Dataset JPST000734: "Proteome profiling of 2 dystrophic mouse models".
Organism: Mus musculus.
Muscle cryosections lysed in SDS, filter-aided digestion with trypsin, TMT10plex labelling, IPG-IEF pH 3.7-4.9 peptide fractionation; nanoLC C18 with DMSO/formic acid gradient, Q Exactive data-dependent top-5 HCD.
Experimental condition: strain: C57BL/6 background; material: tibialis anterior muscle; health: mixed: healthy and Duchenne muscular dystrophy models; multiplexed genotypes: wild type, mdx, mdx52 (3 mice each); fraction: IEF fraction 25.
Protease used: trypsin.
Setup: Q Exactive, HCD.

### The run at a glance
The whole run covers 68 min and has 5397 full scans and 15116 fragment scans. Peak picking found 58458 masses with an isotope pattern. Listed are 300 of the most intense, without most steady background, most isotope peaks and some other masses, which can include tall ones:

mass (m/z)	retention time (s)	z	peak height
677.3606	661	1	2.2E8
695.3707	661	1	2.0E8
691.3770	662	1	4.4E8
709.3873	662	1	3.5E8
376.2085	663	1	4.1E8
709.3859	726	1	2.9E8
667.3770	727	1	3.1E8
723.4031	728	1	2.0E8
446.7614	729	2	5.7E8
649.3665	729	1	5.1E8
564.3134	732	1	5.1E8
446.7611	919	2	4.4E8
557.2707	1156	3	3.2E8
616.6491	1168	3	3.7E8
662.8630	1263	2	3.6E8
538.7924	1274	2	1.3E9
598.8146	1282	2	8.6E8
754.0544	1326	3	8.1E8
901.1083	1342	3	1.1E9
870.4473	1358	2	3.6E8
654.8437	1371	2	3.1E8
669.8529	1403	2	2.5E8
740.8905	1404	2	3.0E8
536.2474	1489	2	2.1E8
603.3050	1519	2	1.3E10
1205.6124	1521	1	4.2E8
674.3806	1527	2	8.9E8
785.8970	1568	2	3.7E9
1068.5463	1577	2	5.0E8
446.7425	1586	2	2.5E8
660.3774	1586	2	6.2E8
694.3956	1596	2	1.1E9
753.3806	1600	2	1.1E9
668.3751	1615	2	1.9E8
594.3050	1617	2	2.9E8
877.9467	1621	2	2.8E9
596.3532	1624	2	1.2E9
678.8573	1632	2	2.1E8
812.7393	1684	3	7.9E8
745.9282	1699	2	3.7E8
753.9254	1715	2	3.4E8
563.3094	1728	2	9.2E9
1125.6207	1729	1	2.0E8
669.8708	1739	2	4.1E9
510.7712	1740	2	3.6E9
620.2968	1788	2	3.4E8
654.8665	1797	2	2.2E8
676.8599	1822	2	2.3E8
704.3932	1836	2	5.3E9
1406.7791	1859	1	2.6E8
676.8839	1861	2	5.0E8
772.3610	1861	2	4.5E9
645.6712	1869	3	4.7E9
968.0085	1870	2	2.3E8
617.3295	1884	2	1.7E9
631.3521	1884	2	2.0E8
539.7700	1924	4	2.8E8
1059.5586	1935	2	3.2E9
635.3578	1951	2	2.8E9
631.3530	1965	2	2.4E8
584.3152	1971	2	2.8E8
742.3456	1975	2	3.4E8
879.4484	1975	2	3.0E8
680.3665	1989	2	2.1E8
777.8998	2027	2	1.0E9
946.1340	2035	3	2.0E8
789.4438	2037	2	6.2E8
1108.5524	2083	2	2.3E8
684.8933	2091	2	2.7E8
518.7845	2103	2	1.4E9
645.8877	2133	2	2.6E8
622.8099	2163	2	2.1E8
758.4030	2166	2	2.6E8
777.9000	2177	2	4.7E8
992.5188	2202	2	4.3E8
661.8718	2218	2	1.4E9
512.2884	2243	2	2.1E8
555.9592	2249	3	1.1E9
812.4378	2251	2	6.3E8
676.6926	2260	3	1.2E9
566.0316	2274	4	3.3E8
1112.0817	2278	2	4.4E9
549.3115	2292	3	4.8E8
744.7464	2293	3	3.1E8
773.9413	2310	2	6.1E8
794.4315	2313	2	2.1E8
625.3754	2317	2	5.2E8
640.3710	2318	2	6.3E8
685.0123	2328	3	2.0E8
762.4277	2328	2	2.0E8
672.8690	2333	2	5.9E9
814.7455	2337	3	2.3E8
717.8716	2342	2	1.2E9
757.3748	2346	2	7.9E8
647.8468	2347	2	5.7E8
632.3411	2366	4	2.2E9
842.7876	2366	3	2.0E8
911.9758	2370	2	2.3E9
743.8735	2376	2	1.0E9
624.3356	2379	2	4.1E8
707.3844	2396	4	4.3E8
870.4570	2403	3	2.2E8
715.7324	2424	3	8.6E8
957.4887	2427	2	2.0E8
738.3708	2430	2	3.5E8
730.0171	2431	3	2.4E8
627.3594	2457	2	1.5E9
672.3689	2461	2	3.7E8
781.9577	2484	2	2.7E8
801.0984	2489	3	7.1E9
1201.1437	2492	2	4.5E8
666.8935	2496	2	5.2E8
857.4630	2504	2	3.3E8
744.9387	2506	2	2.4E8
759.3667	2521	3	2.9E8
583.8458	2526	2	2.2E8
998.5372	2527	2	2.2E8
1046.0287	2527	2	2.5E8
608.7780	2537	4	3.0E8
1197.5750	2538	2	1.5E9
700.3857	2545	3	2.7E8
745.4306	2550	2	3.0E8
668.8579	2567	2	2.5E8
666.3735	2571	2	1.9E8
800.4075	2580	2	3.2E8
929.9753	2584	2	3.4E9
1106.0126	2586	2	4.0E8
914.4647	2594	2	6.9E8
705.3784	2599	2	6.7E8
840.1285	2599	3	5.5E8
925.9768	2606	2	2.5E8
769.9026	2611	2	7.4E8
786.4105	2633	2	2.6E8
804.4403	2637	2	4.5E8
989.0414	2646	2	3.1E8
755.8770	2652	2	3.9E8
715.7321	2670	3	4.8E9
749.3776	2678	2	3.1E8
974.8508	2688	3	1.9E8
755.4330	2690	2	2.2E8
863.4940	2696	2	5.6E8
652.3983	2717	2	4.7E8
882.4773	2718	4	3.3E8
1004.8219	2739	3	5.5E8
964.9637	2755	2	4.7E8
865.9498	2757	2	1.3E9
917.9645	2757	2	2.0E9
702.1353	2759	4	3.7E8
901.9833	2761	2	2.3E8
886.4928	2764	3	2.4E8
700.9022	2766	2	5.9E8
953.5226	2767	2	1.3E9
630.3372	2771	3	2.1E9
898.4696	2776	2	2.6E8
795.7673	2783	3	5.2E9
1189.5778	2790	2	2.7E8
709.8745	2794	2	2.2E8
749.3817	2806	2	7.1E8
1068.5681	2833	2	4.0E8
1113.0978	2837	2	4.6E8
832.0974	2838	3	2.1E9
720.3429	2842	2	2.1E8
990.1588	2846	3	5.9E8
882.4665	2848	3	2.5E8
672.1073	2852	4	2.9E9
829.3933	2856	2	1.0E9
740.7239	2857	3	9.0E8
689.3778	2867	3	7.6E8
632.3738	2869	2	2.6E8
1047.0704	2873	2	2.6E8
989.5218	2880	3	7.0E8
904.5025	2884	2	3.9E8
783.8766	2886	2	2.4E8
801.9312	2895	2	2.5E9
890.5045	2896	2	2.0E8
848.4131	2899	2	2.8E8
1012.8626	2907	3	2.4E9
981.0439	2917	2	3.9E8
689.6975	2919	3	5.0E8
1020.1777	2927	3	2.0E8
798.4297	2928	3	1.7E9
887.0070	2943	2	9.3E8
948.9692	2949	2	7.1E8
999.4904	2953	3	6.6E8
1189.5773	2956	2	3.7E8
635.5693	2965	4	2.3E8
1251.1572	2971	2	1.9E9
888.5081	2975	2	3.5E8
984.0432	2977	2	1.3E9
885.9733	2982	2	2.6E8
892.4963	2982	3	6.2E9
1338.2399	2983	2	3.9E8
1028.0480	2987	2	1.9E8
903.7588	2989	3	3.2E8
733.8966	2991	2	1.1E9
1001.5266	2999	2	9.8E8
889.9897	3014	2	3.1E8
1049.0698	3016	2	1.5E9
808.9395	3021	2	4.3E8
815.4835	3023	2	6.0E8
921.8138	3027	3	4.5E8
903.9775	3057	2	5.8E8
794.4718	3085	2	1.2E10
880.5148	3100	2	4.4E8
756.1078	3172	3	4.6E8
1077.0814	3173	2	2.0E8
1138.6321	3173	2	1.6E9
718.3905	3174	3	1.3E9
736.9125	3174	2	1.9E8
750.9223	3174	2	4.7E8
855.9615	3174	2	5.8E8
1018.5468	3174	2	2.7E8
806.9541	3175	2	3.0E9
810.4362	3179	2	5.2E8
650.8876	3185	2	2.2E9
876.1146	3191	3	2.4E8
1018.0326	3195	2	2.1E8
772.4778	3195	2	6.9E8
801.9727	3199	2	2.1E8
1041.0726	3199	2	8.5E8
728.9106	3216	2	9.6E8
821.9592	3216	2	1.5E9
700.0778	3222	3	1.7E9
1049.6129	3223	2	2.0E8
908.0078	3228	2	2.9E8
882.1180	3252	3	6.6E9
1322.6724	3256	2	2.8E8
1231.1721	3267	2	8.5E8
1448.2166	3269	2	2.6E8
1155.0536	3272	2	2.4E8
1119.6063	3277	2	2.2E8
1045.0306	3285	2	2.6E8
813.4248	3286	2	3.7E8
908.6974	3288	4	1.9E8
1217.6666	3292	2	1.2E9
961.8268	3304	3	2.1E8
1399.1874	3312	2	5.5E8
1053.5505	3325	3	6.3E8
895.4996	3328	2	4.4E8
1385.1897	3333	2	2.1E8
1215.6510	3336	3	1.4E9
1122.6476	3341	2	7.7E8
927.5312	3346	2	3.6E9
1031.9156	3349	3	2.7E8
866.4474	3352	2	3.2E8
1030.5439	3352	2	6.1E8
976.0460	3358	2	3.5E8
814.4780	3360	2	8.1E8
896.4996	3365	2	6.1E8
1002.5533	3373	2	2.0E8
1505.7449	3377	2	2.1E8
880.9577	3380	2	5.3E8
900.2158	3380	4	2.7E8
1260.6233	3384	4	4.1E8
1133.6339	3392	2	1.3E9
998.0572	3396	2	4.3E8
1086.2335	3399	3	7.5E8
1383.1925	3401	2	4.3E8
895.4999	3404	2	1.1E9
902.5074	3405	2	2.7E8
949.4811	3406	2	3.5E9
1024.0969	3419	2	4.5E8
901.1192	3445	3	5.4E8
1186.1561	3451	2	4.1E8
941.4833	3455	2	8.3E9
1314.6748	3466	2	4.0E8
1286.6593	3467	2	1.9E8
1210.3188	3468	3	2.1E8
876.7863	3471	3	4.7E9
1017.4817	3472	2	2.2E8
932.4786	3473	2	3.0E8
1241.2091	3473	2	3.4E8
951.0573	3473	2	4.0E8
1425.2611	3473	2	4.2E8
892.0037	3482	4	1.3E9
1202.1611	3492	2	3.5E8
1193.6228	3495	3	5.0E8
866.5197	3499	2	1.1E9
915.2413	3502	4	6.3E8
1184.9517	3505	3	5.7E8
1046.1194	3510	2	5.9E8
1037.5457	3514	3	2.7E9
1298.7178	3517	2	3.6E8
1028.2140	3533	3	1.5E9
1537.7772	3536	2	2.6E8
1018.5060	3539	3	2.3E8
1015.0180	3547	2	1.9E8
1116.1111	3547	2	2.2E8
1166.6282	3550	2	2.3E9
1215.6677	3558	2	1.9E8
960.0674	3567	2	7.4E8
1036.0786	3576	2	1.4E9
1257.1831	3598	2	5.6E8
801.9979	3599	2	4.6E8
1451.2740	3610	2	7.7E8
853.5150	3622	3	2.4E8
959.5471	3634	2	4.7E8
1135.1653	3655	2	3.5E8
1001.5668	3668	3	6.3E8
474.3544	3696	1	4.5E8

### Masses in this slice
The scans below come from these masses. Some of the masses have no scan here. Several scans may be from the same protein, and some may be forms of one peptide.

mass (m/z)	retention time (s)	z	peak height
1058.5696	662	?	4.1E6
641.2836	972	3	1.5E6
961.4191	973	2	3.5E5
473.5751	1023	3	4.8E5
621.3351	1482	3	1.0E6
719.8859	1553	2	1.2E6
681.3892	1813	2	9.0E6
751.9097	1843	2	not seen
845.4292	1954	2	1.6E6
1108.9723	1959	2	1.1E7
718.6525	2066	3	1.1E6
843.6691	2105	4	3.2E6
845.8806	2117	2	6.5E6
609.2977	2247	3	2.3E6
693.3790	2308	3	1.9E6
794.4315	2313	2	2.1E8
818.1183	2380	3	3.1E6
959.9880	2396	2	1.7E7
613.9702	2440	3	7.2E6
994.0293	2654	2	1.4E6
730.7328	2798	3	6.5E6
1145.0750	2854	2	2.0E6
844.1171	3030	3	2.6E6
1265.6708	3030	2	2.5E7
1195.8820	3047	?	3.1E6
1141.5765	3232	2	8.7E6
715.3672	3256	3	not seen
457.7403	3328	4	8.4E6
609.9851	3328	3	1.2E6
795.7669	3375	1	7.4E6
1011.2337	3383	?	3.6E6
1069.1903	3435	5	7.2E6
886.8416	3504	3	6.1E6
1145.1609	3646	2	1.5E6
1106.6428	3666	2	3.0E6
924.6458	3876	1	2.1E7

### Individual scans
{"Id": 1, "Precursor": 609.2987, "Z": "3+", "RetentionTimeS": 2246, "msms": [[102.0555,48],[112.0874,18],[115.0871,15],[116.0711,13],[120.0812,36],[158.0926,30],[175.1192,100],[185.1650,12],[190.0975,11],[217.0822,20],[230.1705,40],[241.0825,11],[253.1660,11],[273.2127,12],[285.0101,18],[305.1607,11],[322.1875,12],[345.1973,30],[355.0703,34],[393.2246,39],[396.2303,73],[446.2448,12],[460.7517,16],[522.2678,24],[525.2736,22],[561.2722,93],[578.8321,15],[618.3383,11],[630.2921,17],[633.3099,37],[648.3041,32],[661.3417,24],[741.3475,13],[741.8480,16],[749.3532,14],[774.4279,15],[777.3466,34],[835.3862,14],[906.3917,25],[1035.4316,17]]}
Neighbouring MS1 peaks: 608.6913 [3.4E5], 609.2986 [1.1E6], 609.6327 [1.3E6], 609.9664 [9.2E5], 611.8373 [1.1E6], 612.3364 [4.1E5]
Suggested sequence: [TMT6plex]-DTDSEEEIREAFR 99%
Fragment ions: 175.1192 -> y1; 561.2722 -> b3; 396.2303 -> y6²⁺; 102.0555 -> immonium E; 230.1705 -> intact tag; 393.2246 -> y3; 633.3099 -> y10²⁺; 120.0812 -> immonium F; 777.3466 -> b5; 648.3041 -> b4; 158.0926 -> y1-NH3; 345.1973 -> b1; 906.3917 -> b6; 661.3417 -> y5-NH3; 522.2678 -> y4; 525.2736 -> y8²⁺; 217.0822 -> int TD; 112.0874 -> immonium R-NH3; 1035.4316 -> b7; 630.2921 -> b4-H2O; 460.7517 -> y7²⁺; 741.8480 -> y12²⁺ M+1; 774.4279 -> y6-NH3; 749.3532 -> a5; 741.3475 -> y12²⁺; 446.2448 -> b2; 322.1875 -> y2; 305.1607 -> y2-NH3

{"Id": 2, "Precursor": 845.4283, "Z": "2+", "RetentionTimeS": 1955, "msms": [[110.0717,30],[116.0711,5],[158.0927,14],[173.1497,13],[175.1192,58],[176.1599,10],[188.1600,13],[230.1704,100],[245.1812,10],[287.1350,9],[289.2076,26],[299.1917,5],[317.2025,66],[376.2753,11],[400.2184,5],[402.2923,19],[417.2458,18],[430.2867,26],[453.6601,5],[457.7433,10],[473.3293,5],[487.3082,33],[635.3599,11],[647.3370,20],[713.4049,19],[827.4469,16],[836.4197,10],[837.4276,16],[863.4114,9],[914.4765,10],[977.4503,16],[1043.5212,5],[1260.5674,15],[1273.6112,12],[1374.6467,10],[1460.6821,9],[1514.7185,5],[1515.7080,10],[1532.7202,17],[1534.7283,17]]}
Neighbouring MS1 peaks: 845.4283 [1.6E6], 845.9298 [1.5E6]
Suggested sequence: [TMT6plex]-SLGPENSETELER 99%
Fragment ions: 230.1704 -> intact tag; 317.2025 -> b1; 175.1192 -> y1; 487.3082 -> b3; 289.2076 -> a1; 430.2867 -> b2; 647.3370 -> y5; 402.2923 -> a2; 713.4049 -> b5; 417.2458 -> y3; 977.4503 -> y8; 827.4469 -> b6; 1260.5674 -> y11; 158.0927 -> y1-NH3; 1273.6112 -> b10; 836.4197 -> precursor-H2O²⁺; 914.4765 -> b7; 287.1350 -> y2-NH3; 863.4114 -> y7; 400.2184 -> y3-NH3; 1043.5212 -> b8

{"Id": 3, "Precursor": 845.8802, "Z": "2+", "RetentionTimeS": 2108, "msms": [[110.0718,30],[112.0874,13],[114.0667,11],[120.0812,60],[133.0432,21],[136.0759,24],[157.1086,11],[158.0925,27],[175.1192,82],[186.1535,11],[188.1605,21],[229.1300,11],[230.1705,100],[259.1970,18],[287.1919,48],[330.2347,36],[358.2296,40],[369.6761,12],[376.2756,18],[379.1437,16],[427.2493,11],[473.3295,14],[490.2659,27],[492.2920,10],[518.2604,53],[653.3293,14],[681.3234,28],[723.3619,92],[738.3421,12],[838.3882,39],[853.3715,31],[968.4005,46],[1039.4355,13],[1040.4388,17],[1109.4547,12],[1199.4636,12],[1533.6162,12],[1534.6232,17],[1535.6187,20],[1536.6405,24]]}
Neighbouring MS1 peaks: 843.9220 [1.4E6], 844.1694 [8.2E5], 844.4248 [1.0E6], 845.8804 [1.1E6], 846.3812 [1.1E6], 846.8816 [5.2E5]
Suggested sequence: [TMT6plex]-GAC[Carbamidomethyl]YGDDAC[Carbamidomethyl]FVAR 99%
Fragment ions: 230.1705 -> intact tag; 723.3619 -> y6; 175.1192 -> y1; 120.0812 -> immonium F; 518.2604 -> b3; 287.1919 -> b1; 968.4005 -> b7; 358.2296 -> b2; 838.3882 -> y7; 330.2347 -> a2; 853.3715 -> b6; 681.3234 -> b4; 490.2659 -> a3; 158.0925 -> y1-NH3; 136.0759 -> immonium Y; 133.0432 -> immonium C(cam); 259.1970 -> a1; 1040.4388 -> b8 M+1; 379.1437 -> int AC[Carbamidomethyl]F; 653.3293 -> a4; 1039.4355 -> b8; 112.0874 -> immonium R-NH3; 738.3421 -> b5; 1199.4636 -> b9; 157.1086 -> y1-H2O; 229.1300 -> y2-NH3; 492.2920 -> y4

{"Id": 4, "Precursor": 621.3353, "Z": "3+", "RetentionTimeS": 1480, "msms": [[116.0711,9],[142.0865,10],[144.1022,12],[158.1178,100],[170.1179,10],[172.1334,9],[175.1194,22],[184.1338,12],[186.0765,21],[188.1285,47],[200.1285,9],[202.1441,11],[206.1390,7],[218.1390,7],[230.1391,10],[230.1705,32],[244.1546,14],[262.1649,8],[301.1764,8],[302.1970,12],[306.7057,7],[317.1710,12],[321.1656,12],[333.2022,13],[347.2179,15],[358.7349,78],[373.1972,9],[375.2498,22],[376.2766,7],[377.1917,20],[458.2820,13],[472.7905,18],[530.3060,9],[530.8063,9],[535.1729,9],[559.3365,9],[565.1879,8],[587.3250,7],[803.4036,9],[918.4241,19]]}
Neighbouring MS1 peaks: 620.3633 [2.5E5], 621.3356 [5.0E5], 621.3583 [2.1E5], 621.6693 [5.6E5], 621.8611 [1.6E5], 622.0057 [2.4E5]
Suggested sequence: [TMT6plex]-K[Succinyl]ETDDIDSPK[TMT6plex]R 90%
Fragment ions: 358.7349 -> y4²⁺; 230.1705 -> intact tag; 175.1194 -> y1; 918.4241 -> b5; 472.7905 -> y6²⁺; 458.2820 -> b1; 803.4036 -> b4; 530.8063 -> y7²⁺ M+1; 530.3060 -> y7²⁺; 306.7057 -> y3-NH3²⁺; 587.3250 -> b2

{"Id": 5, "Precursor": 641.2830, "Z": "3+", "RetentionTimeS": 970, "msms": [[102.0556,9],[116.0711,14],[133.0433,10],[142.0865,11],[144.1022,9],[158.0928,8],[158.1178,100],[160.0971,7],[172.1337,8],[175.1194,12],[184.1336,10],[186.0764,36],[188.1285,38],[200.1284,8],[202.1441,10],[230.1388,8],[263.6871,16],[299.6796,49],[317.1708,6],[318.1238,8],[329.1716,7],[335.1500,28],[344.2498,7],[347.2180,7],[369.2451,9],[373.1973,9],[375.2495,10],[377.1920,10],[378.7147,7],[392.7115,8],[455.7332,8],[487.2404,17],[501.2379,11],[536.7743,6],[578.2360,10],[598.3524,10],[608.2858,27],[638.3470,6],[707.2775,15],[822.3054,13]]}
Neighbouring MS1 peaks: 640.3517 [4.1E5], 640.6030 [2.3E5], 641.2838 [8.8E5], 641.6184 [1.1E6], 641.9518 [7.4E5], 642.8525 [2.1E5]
Suggested sequence: [TMT6plex]-RPDGEGC[Carbamidomethyl]VDENEC[Carbamidomethyl]R 99%
Fragment ions: 299.6796 -> b3²⁺; 335.1500 -> y2; 608.2858 -> b9²⁺; 707.2775 -> y5; 822.3054 -> y6; 175.1194 -> y1; 501.2379 -> b7²⁺; 133.0433 -> immonium C(cam); 578.2360 -> y4; 598.3524 -> b3; 102.0556 -> immonium E; 158.0928 -> y1-NH3; 318.1238 -> y2-NH3; 392.7115 -> b5²⁺; 638.3470 -> b4-NH3

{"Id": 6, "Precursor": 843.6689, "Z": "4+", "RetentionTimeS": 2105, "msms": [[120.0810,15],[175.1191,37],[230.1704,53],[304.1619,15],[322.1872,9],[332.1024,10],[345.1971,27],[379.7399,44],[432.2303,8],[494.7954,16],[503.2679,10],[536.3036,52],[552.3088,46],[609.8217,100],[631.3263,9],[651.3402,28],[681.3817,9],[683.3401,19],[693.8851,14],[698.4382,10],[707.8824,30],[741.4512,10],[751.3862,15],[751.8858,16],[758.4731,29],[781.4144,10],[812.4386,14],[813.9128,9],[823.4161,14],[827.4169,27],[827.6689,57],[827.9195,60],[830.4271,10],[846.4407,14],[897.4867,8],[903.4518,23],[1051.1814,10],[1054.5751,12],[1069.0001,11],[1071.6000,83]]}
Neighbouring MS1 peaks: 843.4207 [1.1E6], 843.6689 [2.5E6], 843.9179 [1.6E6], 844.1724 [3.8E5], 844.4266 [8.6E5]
Suggested sequence: [TMT6plex]-DSAQK[TMT6plex]DDM[Oxidation]IFEDC[Carbamidomethyl]GNVPSEPK[TMT6plex]ER as its M+1 isotope 98%
Fragment ions: 609.8217 -> b7²⁺; 1071.6000 -> y7; 827.9195 -> precursor-CH4SO⁴⁺ M+2; 827.6689 -> precursor-CH4SO⁴⁺ M+1; 230.1704 -> intact tag; 536.3036 -> y7²⁺; 552.3088 -> b6²⁺; 379.7399 -> y4²⁺; 175.1191 -> y1; 758.4731 -> y4; 345.1971 -> b1; 827.4169 -> precursor-CH4SO⁴⁺; 683.3401 -> b8²⁺; 494.7954 -> b5²⁺; 751.8858 -> y11²⁺ M+1; 120.0810 -> immonium F; 751.3862 -> y11²⁺; 304.1619 -> y2; 1054.5751 -> y7-NH3; 503.2679 -> b3; 332.1024 -> int C[Carbamidomethyl]GN; 741.4512 -> y4-NH3; 631.3263 -> b4; 897.4867 -> int PSEPK[TMT6plex]E; 432.2303 -> b2

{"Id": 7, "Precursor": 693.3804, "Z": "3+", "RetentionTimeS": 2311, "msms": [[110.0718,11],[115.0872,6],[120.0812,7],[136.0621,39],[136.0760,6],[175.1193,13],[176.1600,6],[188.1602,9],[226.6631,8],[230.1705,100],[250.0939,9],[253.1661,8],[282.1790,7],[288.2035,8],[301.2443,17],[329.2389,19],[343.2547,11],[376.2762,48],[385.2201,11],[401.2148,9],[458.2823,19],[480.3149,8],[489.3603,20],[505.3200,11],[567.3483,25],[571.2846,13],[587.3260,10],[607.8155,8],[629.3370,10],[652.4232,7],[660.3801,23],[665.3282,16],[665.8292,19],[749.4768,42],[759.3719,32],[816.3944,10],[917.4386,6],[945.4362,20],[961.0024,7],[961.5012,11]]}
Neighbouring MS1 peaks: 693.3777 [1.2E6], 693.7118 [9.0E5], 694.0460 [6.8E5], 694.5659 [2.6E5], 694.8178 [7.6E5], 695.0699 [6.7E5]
Suggested sequence: [TMT6plex]-VEEGDGEIRDPYLK[TMT6plex] 99%
Fragment ions: 230.1705 -> intact tag; 376.2762 -> y1; 749.4768 -> y4; 759.3719 -> b5; 567.3483 -> y7²⁺; 660.3801 -> y9²⁺; 489.3603 -> y2; 945.4362 -> b7; 665.8292 -> b10²⁺ M+1; 458.2823 -> b2; 329.2389 -> b1; 301.2443 -> a1; 665.3282 -> b10²⁺; 385.2201 -> int IRD; 587.3260 -> b3; 816.3944 -> b6; 607.8155 -> b9²⁺; 652.4232 -> y3; 917.4386 -> a7; 136.0760 -> immonium Y

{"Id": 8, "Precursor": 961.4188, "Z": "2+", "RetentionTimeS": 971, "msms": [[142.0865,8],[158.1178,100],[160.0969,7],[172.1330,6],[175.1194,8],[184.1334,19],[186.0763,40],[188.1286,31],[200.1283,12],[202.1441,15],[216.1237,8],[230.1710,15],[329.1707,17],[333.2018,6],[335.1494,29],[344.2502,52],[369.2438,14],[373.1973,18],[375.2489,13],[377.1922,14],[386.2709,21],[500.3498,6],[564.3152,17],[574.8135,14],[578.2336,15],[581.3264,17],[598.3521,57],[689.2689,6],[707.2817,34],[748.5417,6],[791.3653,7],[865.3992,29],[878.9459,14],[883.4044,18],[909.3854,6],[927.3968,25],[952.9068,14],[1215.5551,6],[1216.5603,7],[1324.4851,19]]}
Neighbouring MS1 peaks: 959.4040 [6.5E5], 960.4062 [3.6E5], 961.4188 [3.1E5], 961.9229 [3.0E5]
The same neutral mass as scan 5, at another charge and at about the same time. Recurring here: that scan's b3, y1, y2, y4 and y5.
Suggested sequence: [TMT6plex]-RPDGEGC[Carbamidomethyl]VDENEC[Carbamidomethyl]R 90%
Fragment ions: 598.3521 -> b3; 707.2817 -> y5; 335.1494 -> y2; 386.2709 -> b1; 1324.4851 -> y11; 581.3264 -> b3-NH3; 230.1710 -> intact tag; 578.2336 -> y4; 952.9068 -> precursor-NH3²⁺; 175.1194 -> y1; 1216.5603 -> b9 M+1; 1215.5551 -> b9; 689.2689 -> y5-H2O

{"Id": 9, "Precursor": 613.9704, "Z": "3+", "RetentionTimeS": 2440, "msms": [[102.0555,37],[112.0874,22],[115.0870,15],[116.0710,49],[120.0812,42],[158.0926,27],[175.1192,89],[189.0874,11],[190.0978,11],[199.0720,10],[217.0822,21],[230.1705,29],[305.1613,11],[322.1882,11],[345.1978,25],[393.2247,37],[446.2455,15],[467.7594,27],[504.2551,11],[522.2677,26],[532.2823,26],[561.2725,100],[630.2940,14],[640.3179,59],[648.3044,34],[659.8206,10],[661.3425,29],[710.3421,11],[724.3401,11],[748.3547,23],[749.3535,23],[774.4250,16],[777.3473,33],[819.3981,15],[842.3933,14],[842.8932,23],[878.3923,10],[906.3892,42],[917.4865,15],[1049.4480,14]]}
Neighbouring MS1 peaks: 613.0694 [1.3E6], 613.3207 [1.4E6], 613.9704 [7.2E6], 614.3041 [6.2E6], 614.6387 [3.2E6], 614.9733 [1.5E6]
Against scan 1, the neutral mass is about 14.02 Da heavier. Recurring here: scan 1's b3, b4, b5, b6, y1, y2, y3 and y4. Moved by the same mass, divided by the ion's charge: that scan's b7 to 1049.4480, y7²⁺ to 467.7594, y8²⁺ to 532.2823, y10²⁺ to 640.3179, y12²⁺ to 748.3547.
Suggested sequence: [TMT6plex]-DTDSEEE[Methyl]IREAFR 90%
Fragment ions: 561.2725 -> b3; 175.1192 -> y1; 640.3179 -> y10²⁺; 906.3892 -> b6; 120.0812 -> immonium F; 102.0555 -> immonium E; 393.2247 -> y3; 648.3044 -> b4; 777.3473 -> b5; 230.1705 -> intact tag; 661.3425 -> y5-NH3; 467.7594 -> y7²⁺; 158.0926 -> y1-NH3; 522.2677 -> y4; 532.2823 -> y8²⁺; 345.1978 -> b1; 749.3535 -> a5; 748.3547 -> y12²⁺; 112.0874 -> immonium R-NH3; 217.0822 -> int TD; 774.4250 -> y6-NH3; 446.2455 -> b2; 917.4865 -> y7-NH3; 630.2940 -> b4-H2O; 1049.4480 -> b7; 724.3401 -> b10²⁺; 305.1613 -> y2-NH3; 322.1882 -> y2; 504.2551 -> y4-H2O; 189.0874 -> int TD-CO; 878.3923 -> a6; 199.0720 -> int TD-H2O; 659.8206 -> b9²⁺

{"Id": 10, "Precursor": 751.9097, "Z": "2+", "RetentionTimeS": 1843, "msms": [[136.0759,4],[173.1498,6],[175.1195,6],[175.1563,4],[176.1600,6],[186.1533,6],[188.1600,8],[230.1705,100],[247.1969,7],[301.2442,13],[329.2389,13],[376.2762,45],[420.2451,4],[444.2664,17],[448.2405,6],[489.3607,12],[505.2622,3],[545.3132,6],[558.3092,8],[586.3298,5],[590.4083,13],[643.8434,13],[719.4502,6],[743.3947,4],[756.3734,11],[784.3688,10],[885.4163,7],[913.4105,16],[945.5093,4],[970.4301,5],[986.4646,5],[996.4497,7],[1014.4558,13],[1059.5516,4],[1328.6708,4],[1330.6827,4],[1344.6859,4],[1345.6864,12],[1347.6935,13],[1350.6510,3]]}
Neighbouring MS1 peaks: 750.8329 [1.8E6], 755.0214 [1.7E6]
Suggested sequence: [TMT6plex]-VDD[Dehydrated]NEETIK[TMT6plex] 85%
Fragment ions: 230.1705 -> intact tag; 376.2762 -> y1; 444.2664 -> b2; 913.4105 -> b6; 590.4083 -> y3; 1014.4558 -> b7; 301.2442 -> a1; 329.2389 -> b1; 489.3607 -> y2; 756.3734 -> a5; 784.3688 -> b5; 885.4163 -> a6; 996.4497 -> b7-H2O; 719.4502 -> y4; 986.4646 -> a7; 1059.5516 -> y7; 945.5093 -> y6-NH3; 743.3947 -> precursor-NH3²⁺

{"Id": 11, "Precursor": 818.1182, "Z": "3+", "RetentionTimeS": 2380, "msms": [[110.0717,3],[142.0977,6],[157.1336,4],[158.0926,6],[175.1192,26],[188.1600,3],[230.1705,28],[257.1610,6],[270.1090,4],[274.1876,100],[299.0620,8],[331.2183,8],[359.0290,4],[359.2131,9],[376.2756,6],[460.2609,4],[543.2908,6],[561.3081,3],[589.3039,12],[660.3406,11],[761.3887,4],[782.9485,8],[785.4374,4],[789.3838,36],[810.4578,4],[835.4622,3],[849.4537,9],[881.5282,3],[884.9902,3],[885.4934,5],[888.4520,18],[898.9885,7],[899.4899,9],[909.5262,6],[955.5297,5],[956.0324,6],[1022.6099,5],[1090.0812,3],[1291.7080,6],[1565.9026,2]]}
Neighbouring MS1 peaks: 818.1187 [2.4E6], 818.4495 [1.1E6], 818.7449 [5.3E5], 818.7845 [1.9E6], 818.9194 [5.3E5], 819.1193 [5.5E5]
Suggested sequence: [TMT6plex]-ETEAEVPPK[TMT6plex]EEVIPGDVR 99%
Fragment ions: 274.1876 -> y2; 789.3838 -> b5; 230.1705 -> intact tag; 175.1192 -> y1; 888.4520 -> b6; 589.3039 -> b3; 660.3406 -> b4; 849.4537 -> b11²⁺; 359.2131 -> b1; 899.4899 -> b12²⁺ M+1; 782.9485 -> y12²⁺; 331.2183 -> a1; 898.9885 -> b12²⁺; 257.1610 -> y2-NH3; 909.5262 -> int PPK[TMT6plex]EEV; 956.0324 -> b13²⁺ M+1; 158.0926 -> y1-NH3; 543.2908 -> y5; 955.5297 -> b13²⁺; 761.3887 -> a5; 460.2609 -> b2; 810.4578 -> int PPK[TMT6plex]EE; 270.1090 -> int PGD; 561.3081 -> a3; 1090.0812 -> b16²⁺

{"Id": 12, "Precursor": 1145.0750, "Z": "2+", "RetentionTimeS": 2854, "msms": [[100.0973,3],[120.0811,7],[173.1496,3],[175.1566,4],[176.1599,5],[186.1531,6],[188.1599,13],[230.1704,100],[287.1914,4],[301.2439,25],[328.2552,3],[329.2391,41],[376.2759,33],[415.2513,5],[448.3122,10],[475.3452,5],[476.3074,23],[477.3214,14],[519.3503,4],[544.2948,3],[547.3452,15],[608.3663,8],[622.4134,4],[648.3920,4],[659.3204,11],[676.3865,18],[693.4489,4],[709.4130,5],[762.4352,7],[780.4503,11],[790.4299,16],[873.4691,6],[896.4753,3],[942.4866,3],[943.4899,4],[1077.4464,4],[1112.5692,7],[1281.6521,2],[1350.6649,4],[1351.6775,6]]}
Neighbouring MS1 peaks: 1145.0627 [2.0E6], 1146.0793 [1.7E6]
Suggested sequence: [TMT6plex]-GQEDSNGC[Carbamidomethyl]INYEAFVK[TMT6plex] 90%
Fragment ions: 230.1704 -> intact tag; 376.2759 -> y1; 659.3204 -> b4; 120.0811 -> immonium F; 475.3452 -> y2; 415.2513 -> b2; 1077.4464 -> b8; 622.4134 -> y3; 287.1914 -> b1; 693.4489 -> y4; 544.2948 -> b3

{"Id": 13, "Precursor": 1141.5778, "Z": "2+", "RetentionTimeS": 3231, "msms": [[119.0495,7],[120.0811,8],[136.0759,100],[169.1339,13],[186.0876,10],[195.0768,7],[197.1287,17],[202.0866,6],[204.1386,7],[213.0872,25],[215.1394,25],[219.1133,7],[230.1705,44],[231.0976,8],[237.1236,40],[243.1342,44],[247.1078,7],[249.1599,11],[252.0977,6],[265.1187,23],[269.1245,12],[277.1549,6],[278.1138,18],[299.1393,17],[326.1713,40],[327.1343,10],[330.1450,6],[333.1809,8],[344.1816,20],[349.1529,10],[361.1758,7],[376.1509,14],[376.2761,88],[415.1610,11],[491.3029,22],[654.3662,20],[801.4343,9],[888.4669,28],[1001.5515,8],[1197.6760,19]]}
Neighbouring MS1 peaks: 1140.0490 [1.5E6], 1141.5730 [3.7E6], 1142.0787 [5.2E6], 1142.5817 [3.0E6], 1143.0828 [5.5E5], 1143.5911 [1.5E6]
Suggested sequence: LETYYNATEPVISFYDK[TMT6plex] 99%
Fragment ions: 136.0759 -> immonium Y; 376.2761 -> y1; 230.1705 -> intact tag; 243.1342 -> b2; 326.1713 -> b3-H2O; 237.1236 -> int TY-CO; 888.4669 -> y5; 213.0872 -> int ET-H2O; 215.1394 -> a2; 265.1187 -> int TY; 491.3029 -> y2; 654.3662 -> y3; 344.1816 -> b3; 1197.6760 -> y8; 278.1138 -> int YN; 299.1393 -> int YY-CO; 197.1287 -> int PV; 169.1339 -> int PV-CO; 327.1343 -> int YY; 186.0876 -> int NA; 349.1529 -> int YNA; 801.4343 -> y4; 231.0976 -> int ET; 120.0811 -> immonium F; 1001.5515 -> y6; 247.1078 -> int TY-H2O

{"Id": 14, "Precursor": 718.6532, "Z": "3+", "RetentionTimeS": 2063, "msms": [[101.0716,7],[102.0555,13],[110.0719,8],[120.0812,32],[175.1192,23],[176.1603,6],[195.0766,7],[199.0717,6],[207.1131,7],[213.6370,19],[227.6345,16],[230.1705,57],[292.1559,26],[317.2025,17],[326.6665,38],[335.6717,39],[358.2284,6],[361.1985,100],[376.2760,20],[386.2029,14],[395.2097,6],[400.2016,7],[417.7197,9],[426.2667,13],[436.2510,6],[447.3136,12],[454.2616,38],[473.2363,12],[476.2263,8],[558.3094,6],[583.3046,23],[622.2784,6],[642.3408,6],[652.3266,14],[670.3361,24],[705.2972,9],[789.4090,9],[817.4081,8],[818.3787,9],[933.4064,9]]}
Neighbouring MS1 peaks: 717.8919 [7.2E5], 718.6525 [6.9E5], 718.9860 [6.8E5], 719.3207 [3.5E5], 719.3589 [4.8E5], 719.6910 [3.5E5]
Suggested sequence: [TMT6plex]-SHESFQEM[Oxidation]DLNDDWR 99%
Fragment ions: 361.1985 -> y2; 230.1705 -> intact tag; 335.6717 -> b4²⁺; 454.2616 -> b2; 326.6665 -> b4-H2O²⁺; 120.0812 -> immonium F; 292.1559 -> b3²⁺; 670.3361 -> b4; 583.3046 -> b3; 175.1192 -> y1; 317.2025 -> b1; 227.6345 -> b2²⁺; 652.3266 -> b4-H2O; 102.0555 -> immonium E; 426.2667 -> a2; 473.2363 -> b6²⁺; 789.4090 -> a5; 818.3787 -> y6; 705.2972 -> y5; 933.4064 -> y7; 476.2263 -> y3; 817.4081 -> b5; 110.0719 -> immonium H; 101.0716 -> immonium Q; 400.2016 -> b5-H2O²⁺; 436.2510 -> b2-H2O; 642.3408 -> a4

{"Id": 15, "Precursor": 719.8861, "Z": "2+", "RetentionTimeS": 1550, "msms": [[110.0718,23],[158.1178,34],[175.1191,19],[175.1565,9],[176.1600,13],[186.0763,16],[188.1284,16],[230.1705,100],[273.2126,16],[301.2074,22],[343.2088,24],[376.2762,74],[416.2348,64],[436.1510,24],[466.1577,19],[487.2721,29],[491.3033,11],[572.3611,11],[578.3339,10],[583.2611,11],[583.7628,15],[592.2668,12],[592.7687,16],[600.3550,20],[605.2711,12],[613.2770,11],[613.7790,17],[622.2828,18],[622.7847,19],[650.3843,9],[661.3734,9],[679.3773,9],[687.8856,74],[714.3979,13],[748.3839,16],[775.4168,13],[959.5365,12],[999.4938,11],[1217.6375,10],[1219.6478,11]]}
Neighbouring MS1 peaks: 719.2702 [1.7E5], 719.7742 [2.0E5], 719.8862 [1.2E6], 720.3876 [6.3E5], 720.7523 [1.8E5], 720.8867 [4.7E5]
Suggested sequence: no peptide assigned

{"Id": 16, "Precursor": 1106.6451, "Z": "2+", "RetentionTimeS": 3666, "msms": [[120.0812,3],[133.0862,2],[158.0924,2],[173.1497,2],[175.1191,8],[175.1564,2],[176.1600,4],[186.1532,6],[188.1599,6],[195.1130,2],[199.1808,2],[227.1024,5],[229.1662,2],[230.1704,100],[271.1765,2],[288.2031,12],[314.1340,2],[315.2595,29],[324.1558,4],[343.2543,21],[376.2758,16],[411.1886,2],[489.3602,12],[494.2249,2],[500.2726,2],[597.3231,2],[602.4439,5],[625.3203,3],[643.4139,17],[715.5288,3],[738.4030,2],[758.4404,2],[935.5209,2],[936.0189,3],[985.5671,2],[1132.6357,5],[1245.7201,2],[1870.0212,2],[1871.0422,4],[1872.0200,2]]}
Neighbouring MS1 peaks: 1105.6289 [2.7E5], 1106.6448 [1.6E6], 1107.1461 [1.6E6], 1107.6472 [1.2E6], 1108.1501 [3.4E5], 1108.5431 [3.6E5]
Suggested sequence: [TMT6plex]-IPPESTLIFNIDLLEIR 99%
Fragment ions: 230.1704 -> intact tag; 315.2595 -> a1; 343.2543 -> b1; 643.4139 -> y5; 288.2031 -> y2; 175.1191 -> y1; 1132.6357 -> y9; 324.1558 -> int PPE; 936.0189 -> y16²⁺ M+1; 120.0812 -> immonium F; 625.3203 -> int PPESTL; 314.1340 -> int PES; 1245.7201 -> y10; 985.5671 -> y8; 411.1886 -> int PPES; 158.0924 -> y1-NH3; 271.1765 -> y2-NH3; 758.4404 -> y6; 935.5209 -> y16²⁺; 1870.0212 -> y16

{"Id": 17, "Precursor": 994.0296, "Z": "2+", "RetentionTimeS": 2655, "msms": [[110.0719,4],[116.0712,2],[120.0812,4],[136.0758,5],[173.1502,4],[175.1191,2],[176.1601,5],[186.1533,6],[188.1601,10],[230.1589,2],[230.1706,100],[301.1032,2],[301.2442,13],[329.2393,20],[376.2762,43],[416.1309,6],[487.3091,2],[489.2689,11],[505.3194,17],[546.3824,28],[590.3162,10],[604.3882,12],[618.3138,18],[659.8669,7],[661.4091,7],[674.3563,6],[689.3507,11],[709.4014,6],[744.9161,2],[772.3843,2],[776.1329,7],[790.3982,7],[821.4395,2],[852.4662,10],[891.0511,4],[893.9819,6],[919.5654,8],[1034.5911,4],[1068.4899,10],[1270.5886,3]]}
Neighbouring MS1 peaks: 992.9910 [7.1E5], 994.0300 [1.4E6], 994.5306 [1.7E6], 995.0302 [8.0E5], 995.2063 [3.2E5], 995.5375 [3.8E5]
Suggested sequence: [TMT6plex]-VC[Carbamidomethyl]EATYDTTLVEK[TMT6plex] 99%
Fragment ions: 230.1706 -> intact tag; 376.2762 -> y1; 329.2393 -> b1; 618.3138 -> b3; 505.3194 -> y2; 301.2442 -> a1; 604.3882 -> y3; 689.3507 -> b4; 489.2689 -> b2; 1068.4899 -> b7; 590.3162 -> a3; 919.5654 -> y6; 790.3982 -> b5; 136.0758 -> immonium Y; 1034.5911 -> y7; 1270.5886 -> b9; 487.3091 -> y2-H2O; 772.3843 -> b5-H2O

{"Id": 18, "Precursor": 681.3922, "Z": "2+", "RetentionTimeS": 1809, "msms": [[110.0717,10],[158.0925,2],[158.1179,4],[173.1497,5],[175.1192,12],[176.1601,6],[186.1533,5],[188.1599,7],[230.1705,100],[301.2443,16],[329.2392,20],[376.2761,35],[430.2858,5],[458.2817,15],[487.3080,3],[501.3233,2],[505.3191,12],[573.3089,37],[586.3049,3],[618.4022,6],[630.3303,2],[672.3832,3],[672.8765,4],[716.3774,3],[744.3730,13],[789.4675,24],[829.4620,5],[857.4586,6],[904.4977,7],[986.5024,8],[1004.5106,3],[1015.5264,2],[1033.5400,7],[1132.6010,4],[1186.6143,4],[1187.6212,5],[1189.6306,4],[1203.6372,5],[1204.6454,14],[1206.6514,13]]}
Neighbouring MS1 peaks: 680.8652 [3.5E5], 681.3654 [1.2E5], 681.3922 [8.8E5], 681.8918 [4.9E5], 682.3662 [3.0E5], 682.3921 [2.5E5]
Suggested sequence: [TMT6plex]-VEDGNLEK[TMT6plex] 90%
Fragment ions: 230.1705 -> intact tag; 573.3089 -> b3; 376.2761 -> y1; 789.4675 -> y5; 329.2392 -> b1; 301.2443 -> a1; 458.2817 -> b2; 744.3730 -> b5; 505.3191 -> y2; 986.5024 -> b7; 904.4977 -> y6; 1033.5400 -> y7; 618.4022 -> y3; 857.4586 -> b6; 430.2858 -> a2; 829.4620 -> a6; 672.8765 -> precursor-NH3²⁺; 487.3080 -> y2-H2O; 716.3774 -> a5; 672.3832 -> precursor-H2O²⁺; 630.3303 -> b4; 1015.5264 -> y7-H2O

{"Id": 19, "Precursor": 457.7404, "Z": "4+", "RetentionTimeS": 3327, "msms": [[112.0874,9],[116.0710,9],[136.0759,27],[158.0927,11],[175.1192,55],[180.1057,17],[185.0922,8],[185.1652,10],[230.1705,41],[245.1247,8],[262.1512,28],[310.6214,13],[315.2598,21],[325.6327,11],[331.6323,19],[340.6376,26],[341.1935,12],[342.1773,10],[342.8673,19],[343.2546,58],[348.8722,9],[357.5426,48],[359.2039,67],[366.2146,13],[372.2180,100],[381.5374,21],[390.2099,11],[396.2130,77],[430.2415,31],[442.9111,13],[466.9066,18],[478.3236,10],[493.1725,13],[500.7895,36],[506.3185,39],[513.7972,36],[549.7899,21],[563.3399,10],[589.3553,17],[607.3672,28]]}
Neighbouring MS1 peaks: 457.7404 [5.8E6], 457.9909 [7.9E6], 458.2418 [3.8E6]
Suggested sequence: [TMT6plex]-LYTLVLTDPDAPSR with a calcium ion in place of two protons (+37.947 Da) (unlocalised) 90%
Fragment ions: 359.2039 -> y3; 343.2546 -> b1; 175.1192 -> y1; 230.1705 -> intact tag; 506.3185 -> b2; 430.2415 -> y4; 262.1512 -> y2; 607.3672 -> b3; 136.0759 -> immonium Y; 340.6376 -> y6²⁺; 315.2598 -> a1; 331.6323 -> y6-H2O²⁺; 180.1057 -> y3²⁺; 589.3553 -> b3-H2O; 341.1935 -> y3-H2O; 158.0927 -> y1-NH3; 342.1773 -> y3-NH3; 478.3236 -> a2; 112.0874 -> immonium R-NH3; 245.1247 -> y2-NH3; 185.0922 -> int PS

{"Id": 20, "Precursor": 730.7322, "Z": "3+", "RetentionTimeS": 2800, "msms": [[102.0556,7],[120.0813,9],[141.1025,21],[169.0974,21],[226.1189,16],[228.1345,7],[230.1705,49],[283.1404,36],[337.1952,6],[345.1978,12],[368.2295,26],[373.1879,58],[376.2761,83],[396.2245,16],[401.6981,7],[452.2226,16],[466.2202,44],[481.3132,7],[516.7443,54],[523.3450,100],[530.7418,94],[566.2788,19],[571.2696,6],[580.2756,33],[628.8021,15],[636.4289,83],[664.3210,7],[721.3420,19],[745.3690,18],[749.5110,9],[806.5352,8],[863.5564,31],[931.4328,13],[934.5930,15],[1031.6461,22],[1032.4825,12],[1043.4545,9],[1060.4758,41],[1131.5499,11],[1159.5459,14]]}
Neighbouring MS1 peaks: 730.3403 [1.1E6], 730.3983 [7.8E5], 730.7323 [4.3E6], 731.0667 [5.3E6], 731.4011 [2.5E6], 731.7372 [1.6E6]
Suggested sequence: [TMT6plex]-DREDGEEVPAGGILFK[TMT6plex] 99%
Fragment ions: 523.3450 -> y2; 530.7418 -> b7²⁺; 376.2761 -> y1; 636.4289 -> y3; 373.1879 -> b4²⁺; 230.1705 -> intact tag; 466.2202 -> b6²⁺; 1060.4758 -> b7; 283.1404 -> int PAGG; 580.2756 -> b8²⁺; 863.5564 -> y6; 1031.6461 -> y8; 169.0974 -> int PA; 141.1025 -> int PA-CO; 721.3420 -> b12²⁺; 745.3690 -> b4; 226.1189 -> int PAG; 396.2245 -> int PAGGI; 934.5930 -> y7; 628.8021 -> b9²⁺; 1159.5459 -> b8; 931.4328 -> b6; 1032.4825 -> a7; 345.1978 -> b1; 1131.5499 -> a8; 120.0813 -> immonium F; 749.5110 -> y4; 1043.4545 -> b7-NH3; 806.5352 -> y5; 102.0556 -> immonium E; 664.3210 -> b10²⁺; 228.1345 -> int GGI; 401.6981 -> b5²⁺; 571.2696 -> b8-H2O²⁺

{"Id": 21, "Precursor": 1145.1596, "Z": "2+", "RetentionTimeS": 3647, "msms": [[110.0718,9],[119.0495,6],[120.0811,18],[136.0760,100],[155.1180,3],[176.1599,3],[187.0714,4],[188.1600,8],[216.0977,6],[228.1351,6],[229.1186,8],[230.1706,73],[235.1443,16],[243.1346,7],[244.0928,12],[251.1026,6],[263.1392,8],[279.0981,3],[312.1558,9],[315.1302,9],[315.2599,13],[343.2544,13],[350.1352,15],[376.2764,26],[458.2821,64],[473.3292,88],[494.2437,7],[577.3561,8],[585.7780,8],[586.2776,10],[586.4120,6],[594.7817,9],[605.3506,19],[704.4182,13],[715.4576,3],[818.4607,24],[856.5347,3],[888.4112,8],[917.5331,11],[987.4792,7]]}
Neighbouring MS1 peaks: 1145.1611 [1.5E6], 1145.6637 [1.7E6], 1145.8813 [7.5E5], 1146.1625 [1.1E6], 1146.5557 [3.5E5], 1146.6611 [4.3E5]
Suggested sequence: [TMT6plex]-IDFVNVSSQLLEELPK[TMT6plex] 99%
Fragment ions: 473.3292 -> y2; 230.1706 -> intact tag; 458.2821 -> b2; 376.2764 -> y1; 818.4607 -> b5; 605.3506 -> b3; 120.0811 -> immonium F; 315.2599 -> a1; 343.2544 -> b1; 704.4182 -> b4; 917.5331 -> b6; 577.3561 -> a3; 243.1346 -> int LE; 586.4120 -> y3; 216.0977 -> int SQ; 715.4576 -> y4

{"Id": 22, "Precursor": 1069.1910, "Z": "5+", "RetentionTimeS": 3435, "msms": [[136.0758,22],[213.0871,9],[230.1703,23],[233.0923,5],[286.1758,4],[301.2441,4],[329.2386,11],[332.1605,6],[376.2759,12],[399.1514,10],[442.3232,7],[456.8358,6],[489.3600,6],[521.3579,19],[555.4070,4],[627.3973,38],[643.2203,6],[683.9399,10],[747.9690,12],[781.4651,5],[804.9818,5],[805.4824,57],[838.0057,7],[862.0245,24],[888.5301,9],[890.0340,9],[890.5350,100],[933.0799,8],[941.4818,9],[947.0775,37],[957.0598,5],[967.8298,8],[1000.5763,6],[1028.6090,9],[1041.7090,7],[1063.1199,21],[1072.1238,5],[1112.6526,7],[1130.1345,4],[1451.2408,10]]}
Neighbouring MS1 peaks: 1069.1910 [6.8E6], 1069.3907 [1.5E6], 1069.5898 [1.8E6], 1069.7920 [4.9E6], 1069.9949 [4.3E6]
Suggested sequence: [TMT6plex]-VILK[TMT6plex]EPDLQDLGIYSVVVPDADEDTSASHTLTEEELNK[TMT6plex]LK[TMT6plex] as its M+1 isotope 99%
Fragment ions: 890.5350 -> b12²⁺; 805.4824 -> b10²⁺; 627.3973 -> b7²⁺; 947.0775 -> b13²⁺; 862.0245 -> b11²⁺; 230.1703 -> intact tag; 136.0758 -> immonium Y; 1063.1199 -> b15-H2O²⁺; 521.3579 -> b5²⁺; 747.9690 -> b9²⁺; 376.2759 -> y1; 329.2386 -> b1; 1451.2408 -> y22²⁺; 683.9399 -> b8²⁺; 399.1514 -> int PDAD; 888.5301 -> y11²⁺; 1028.6090 -> b14²⁺; 213.0871 -> int PD; 967.8298 -> y22³⁺; 442.3232 -> b2; 838.0057 -> y10²⁺; 1112.6526 -> b16-H2O²⁺; 1041.7090 -> b5; 489.3600 -> y2; 643.2203 -> int PDADED; 1000.5763 -> y13²⁺; 456.8358 -> b4²⁺; 957.0598 -> y12²⁺; 1072.1238 -> b15²⁺; 781.4651 -> y9²⁺; 555.4070 -> b3; 301.2441 -> a1; 1130.1345 -> y16²⁺; 286.1758 -> int SVV

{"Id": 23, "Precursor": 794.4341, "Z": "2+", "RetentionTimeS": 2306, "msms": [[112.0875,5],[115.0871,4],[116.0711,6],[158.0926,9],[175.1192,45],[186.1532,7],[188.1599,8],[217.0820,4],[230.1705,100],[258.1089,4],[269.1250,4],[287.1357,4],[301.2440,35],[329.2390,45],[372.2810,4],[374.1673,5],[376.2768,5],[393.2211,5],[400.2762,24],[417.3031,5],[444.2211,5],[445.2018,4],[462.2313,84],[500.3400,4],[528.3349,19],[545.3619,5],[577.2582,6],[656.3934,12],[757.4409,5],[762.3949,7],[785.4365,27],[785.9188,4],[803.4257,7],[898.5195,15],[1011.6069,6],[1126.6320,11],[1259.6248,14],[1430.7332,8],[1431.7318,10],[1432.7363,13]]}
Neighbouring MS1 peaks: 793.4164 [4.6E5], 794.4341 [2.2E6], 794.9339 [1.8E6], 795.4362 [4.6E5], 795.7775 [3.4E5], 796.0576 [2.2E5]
Suggested sequence: no peptide assigned

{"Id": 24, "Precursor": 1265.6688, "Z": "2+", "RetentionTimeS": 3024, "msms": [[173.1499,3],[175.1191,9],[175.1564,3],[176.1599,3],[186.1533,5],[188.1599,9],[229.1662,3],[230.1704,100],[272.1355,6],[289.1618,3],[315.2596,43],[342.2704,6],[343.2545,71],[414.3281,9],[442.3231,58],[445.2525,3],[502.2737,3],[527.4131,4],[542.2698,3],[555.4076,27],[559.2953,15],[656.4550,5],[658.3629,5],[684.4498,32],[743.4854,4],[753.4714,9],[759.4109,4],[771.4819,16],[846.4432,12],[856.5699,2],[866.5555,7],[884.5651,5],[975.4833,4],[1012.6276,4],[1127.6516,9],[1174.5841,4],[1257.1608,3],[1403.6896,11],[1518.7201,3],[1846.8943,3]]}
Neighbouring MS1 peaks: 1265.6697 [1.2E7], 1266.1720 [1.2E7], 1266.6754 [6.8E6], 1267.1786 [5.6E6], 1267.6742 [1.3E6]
Suggested sequence: [TMT6plex]-IVLESLQDTQAQESTVGGGVNR 99%
Fragment ions: 230.1704 -> intact tag; 343.2545 -> b1; 442.3231 -> b2; 315.2596 -> a1; 684.4498 -> b4; 555.4076 -> b3; 771.4819 -> b5; 559.2953 -> y6; 846.4432 -> y9; 1403.6896 -> y14; 414.3281 -> a2; 753.4714 -> b5-H2O; 175.1191 -> y1; 1127.6516 -> b8; 866.5555 -> b6-H2O; 272.1355 -> y2-NH3; 656.4550 -> a4; 658.3629 -> y7; 884.5651 -> b6; 1174.5841 -> y12; 1012.6276 -> b7; 975.4833 -> y10; 759.4109 -> y8; 743.4854 -> a5; 527.4131 -> a3; 1518.7201 -> y15; 502.2737 -> y5; 289.1618 -> y2; 542.2698 -> y6-NH3; 445.2525 -> y4; 1846.8943 -> y18; 1257.1608 -> precursor-NH3²⁺; 856.5699 -> a6

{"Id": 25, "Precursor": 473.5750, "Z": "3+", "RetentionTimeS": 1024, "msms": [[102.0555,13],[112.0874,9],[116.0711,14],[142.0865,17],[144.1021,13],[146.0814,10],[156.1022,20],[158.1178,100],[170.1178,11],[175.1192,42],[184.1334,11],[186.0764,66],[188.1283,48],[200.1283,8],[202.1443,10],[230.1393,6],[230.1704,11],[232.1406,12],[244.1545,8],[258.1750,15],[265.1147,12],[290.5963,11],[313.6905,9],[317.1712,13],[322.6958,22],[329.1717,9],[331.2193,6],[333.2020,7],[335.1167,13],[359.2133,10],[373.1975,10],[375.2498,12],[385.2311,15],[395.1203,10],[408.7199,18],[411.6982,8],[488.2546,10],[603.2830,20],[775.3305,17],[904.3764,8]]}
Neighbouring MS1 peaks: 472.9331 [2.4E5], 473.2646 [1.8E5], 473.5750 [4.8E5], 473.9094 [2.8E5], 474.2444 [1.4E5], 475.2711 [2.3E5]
Suggested sequence: [TMT6plex]-EEDGDELARR 99%
Fragment ions: 175.1192 -> y1; 322.6958 -> y5²⁺; 603.2830 -> b3; 408.7199 -> y7²⁺; 775.3305 -> b5; 385.2311 -> y3-NH3; 258.1750 -> y4²⁺; 102.0555 -> immonium E; 230.1704 -> intact tag; 359.2133 -> b1; 488.2546 -> b2; 313.6905 -> y5-H2O²⁺; 112.0874 -> immonium R-NH3; 904.3764 -> b6; 331.2193 -> y2

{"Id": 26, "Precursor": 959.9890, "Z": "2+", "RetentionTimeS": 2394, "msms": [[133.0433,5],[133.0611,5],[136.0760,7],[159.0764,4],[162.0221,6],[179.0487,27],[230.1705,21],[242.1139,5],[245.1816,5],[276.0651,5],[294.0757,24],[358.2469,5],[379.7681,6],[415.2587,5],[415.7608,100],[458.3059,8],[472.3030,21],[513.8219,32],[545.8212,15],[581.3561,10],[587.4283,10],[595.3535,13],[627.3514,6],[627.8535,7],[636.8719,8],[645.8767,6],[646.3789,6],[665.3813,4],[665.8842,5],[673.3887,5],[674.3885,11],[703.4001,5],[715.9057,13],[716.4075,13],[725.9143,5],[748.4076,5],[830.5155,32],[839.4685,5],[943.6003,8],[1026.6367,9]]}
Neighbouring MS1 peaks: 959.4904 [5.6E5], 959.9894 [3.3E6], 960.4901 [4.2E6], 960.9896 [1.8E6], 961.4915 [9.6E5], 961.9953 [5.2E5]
Suggested sequence: [TMT6plex]-K[TMT6plex]GADIM[Oxidation]YTGTLDC[Carbamidomethyl] 99%
Fragment ions: 830.5155 -> b4; 179.0487 -> y1; 294.0757 -> y2; 230.1705 -> intact tag; 545.8212 -> b6²⁺; 587.4283 -> b1; 1026.6367 -> b6-CH4SO; 943.6003 -> b5; 627.8535 -> b7²⁺ M+1; 136.0760 -> immonium Y; 627.3514 -> b7²⁺; 133.0433 -> immonium C(cam); 276.0651 -> y2-H2O

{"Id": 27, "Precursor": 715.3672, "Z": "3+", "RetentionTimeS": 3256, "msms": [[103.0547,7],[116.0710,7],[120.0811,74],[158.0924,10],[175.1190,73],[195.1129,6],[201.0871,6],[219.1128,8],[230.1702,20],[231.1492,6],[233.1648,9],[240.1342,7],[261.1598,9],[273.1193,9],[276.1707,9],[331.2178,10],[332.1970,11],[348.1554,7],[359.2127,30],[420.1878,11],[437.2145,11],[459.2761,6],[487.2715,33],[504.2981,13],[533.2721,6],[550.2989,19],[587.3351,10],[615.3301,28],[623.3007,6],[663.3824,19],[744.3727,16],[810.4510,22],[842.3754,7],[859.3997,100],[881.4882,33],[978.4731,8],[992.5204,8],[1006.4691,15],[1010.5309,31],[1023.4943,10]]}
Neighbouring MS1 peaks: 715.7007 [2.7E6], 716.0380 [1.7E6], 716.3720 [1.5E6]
Suggested sequence: EQQEDFK[TMT6plex]EAFLLFDR 99%
Fragment ions: 120.0811 -> immonium F; 175.1190 -> y1; 881.4882 -> y7; 1010.5309 -> y8; 810.4510 -> y6; 230.1702 -> intact tag; 550.2989 -> y4; 663.3824 -> y5; 420.1878 -> y3-NH3; 332.1970 -> y5²⁺; 437.2145 -> y3; 158.0924 -> y1-NH3; 273.1193 -> y2-NH3; 233.1648 -> int FL-CO; 261.1598 -> int FL; 219.1128 -> y3²⁺; 992.5204 -> y8-H2O; 348.1554 -> int EAF; 201.0871 -> int EA; 623.3007 -> b8-H2O²⁺; 533.2721 -> y4-NH3

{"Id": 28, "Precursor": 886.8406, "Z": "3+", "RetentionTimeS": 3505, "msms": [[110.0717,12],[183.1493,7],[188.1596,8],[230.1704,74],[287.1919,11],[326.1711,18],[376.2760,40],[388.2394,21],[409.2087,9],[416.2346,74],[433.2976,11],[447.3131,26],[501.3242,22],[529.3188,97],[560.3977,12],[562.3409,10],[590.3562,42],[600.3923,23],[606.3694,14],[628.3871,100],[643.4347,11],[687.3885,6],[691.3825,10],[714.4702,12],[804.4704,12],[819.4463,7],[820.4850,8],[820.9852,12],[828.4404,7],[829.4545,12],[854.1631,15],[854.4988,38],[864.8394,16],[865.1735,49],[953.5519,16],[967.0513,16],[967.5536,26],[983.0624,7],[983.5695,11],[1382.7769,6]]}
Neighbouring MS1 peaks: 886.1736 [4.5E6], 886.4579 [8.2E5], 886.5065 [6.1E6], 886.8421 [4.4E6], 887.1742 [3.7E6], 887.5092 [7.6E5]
Suggested sequence: [TMT6plex]-GELVPLDTVLDMLRDAMLAK[TMT6plex] 90%
Fragment ions: 628.3871 -> b4; 529.3188 -> b3; 230.1704 -> intact tag; 416.2346 -> b2; 376.2760 -> y1; 447.3131 -> y2; 600.3923 -> a4; 501.3242 -> a3; 388.2394 -> a2; 326.1711 -> int PLD; 953.5519 -> b7; 560.3977 -> y3; 287.1919 -> b1

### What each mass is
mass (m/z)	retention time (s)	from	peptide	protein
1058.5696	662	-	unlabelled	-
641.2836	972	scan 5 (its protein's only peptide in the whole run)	[TMT6plex]-RPDGEGC[Carbamidomethyl]VDENEC[Carbamidomethyl]R	Fbn2 (rests on one peptide)
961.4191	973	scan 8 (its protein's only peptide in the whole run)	[TMT6plex]-RPDGEGC[Carbamidomethyl]VDENEC[Carbamidomethyl]R	Fbn2 (rests on one peptide)
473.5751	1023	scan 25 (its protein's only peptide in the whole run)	[TMT6plex]-EEDGDELARR	Cpox (rests on one peptide)
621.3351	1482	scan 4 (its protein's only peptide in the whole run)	[TMT6plex]-K[Succinyl]ETDDIDSPK[TMT6plex]R	Limch1 (rests on one peptide)
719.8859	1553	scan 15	unlabelled	-
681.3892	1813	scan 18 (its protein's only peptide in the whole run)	[TMT6plex]-VEDGNLEK[TMT6plex]	Ccpg1 (rests on one peptide)
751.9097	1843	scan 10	[TMT6plex]-VDD[Dehydrated]NEETIK[TMT6plex]	Ak1
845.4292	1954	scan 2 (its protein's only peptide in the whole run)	[TMT6plex]-SLGPENSETELER	Shtn1 (rests on one peptide)
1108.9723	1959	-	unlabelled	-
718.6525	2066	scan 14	[TMT6plex]-SHESFQEM[Oxidation]DLNDDWR	Fkbp14
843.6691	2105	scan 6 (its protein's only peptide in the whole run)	[TMT6plex]-DSAQK[TMT6plex]DDM[Oxidation]IFEDC[Carbamidomethyl]GNVPSEPK[TMT6plex]ER as its M+1 isotope	Atp1b1 (rests on one peptide)
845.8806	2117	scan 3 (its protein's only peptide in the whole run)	[TMT6plex]-GAC[Carbamidomethyl]YGDDAC[Carbamidomethyl]FVAR	Pptc7 (rests on one peptide)
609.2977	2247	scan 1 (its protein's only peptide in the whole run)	[TMT6plex]-DTDSEEEIREAFR	Calm1 (or a close relative) (rests on one peptide)
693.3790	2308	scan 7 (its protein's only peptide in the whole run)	[TMT6plex]-VEEGDGEIRDPYLK[TMT6plex]	Adcy2 (rests on one peptide)
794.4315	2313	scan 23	unlabelled	-
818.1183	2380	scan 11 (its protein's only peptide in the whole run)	[TMT6plex]-ETEAEVPPK[TMT6plex]EEVIPGDVR	Xirp1 (rests on one peptide)
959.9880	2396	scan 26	[TMT6plex]-K[TMT6plex]GADIM[Oxidation]YTGTLDC[Carbamidomethyl]	Slc25a4
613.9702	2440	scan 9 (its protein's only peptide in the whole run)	[TMT6plex]-DTDSEEE[Methyl]IREAFR	Calm1 (or a close relative) (rests on one peptide)
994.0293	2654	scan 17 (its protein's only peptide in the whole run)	[TMT6plex]-VC[Carbamidomethyl]EATYDTTLVEK[TMT6plex]	Ptp4a1 (rests on one peptide)
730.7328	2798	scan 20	[TMT6plex]-DREDGEEVPAGGILFK[TMT6plex]	Synm
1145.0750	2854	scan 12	[TMT6plex]-GQEDSNGC[Carbamidomethyl]INYEAFVK[TMT6plex]	Myl1 (or a close relative)
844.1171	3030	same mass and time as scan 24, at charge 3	[TMT6plex]-IVLESLQDTQAQESTVGGGVNR	Col14a1
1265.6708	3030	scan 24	[TMT6plex]-IVLESLQDTQAQESTVGGGVNR	Col14a1
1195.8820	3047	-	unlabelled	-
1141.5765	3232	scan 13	LETYYNATEPVISFYDK[TMT6plex]	Ak1
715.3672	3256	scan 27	EQQEDFK[TMT6plex]EAFLLFDR	Myl1
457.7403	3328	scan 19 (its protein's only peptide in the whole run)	[TMT6plex]-LYTLVLTDPDAPSR, carrying a calcium ion in place of two protons (+37.947 Da) at an undetermined site	Pebp1 (rests on one peptide)
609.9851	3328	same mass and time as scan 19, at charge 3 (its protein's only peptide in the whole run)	[TMT6plex]-LYTLVLTDPDAPSR + a calcium ion in place of two protons (+37.947 Da) (site open)	Pebp1 (rests on one peptide)
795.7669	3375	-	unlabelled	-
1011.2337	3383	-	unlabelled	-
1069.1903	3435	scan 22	[TMT6plex]-VILK[TMT6plex]EPDLQDLGIYSVVVPDADEDTSASHTLTEEELNK[TMT6plex]LK[TMT6plex] as its M+1 isotope	Myom3
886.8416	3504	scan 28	[TMT6plex]-GELVPLDTVLDMLRDAMLAK[TMT6plex]	Ak1
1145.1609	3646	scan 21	[TMT6plex]-IDFVNVSSQLLEELPK[TMT6plex]	Exoc1
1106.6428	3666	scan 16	[TMT6plex]-IPPESTLIFNIDLLEIR	Fkbp14
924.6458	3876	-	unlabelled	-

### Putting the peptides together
- Scans 10, 13 and 28: 3 peptides of Adenylate kinase isoenzyme 1 (Ak1, Q9R0Y5). These scans cover residues 64-83, 139-147 and 150-166 of its 194 residues.
- Scans 12 and 27: 2 peptides of Myosin light chain 1/3, skeletal muscle isoform (Myl1, P05977). These scans cover residues 44-58 and 168-183 of its 188 residues. 1 of the peptides could also come from a close relative.
- Scans 14 and 16: 2 peptides of Peptidyl-prolyl cis-trans isomerase FKBP14 (Fkbp14, P59024). These scans cover residues 119-135 and 140-154 of its 211 residues.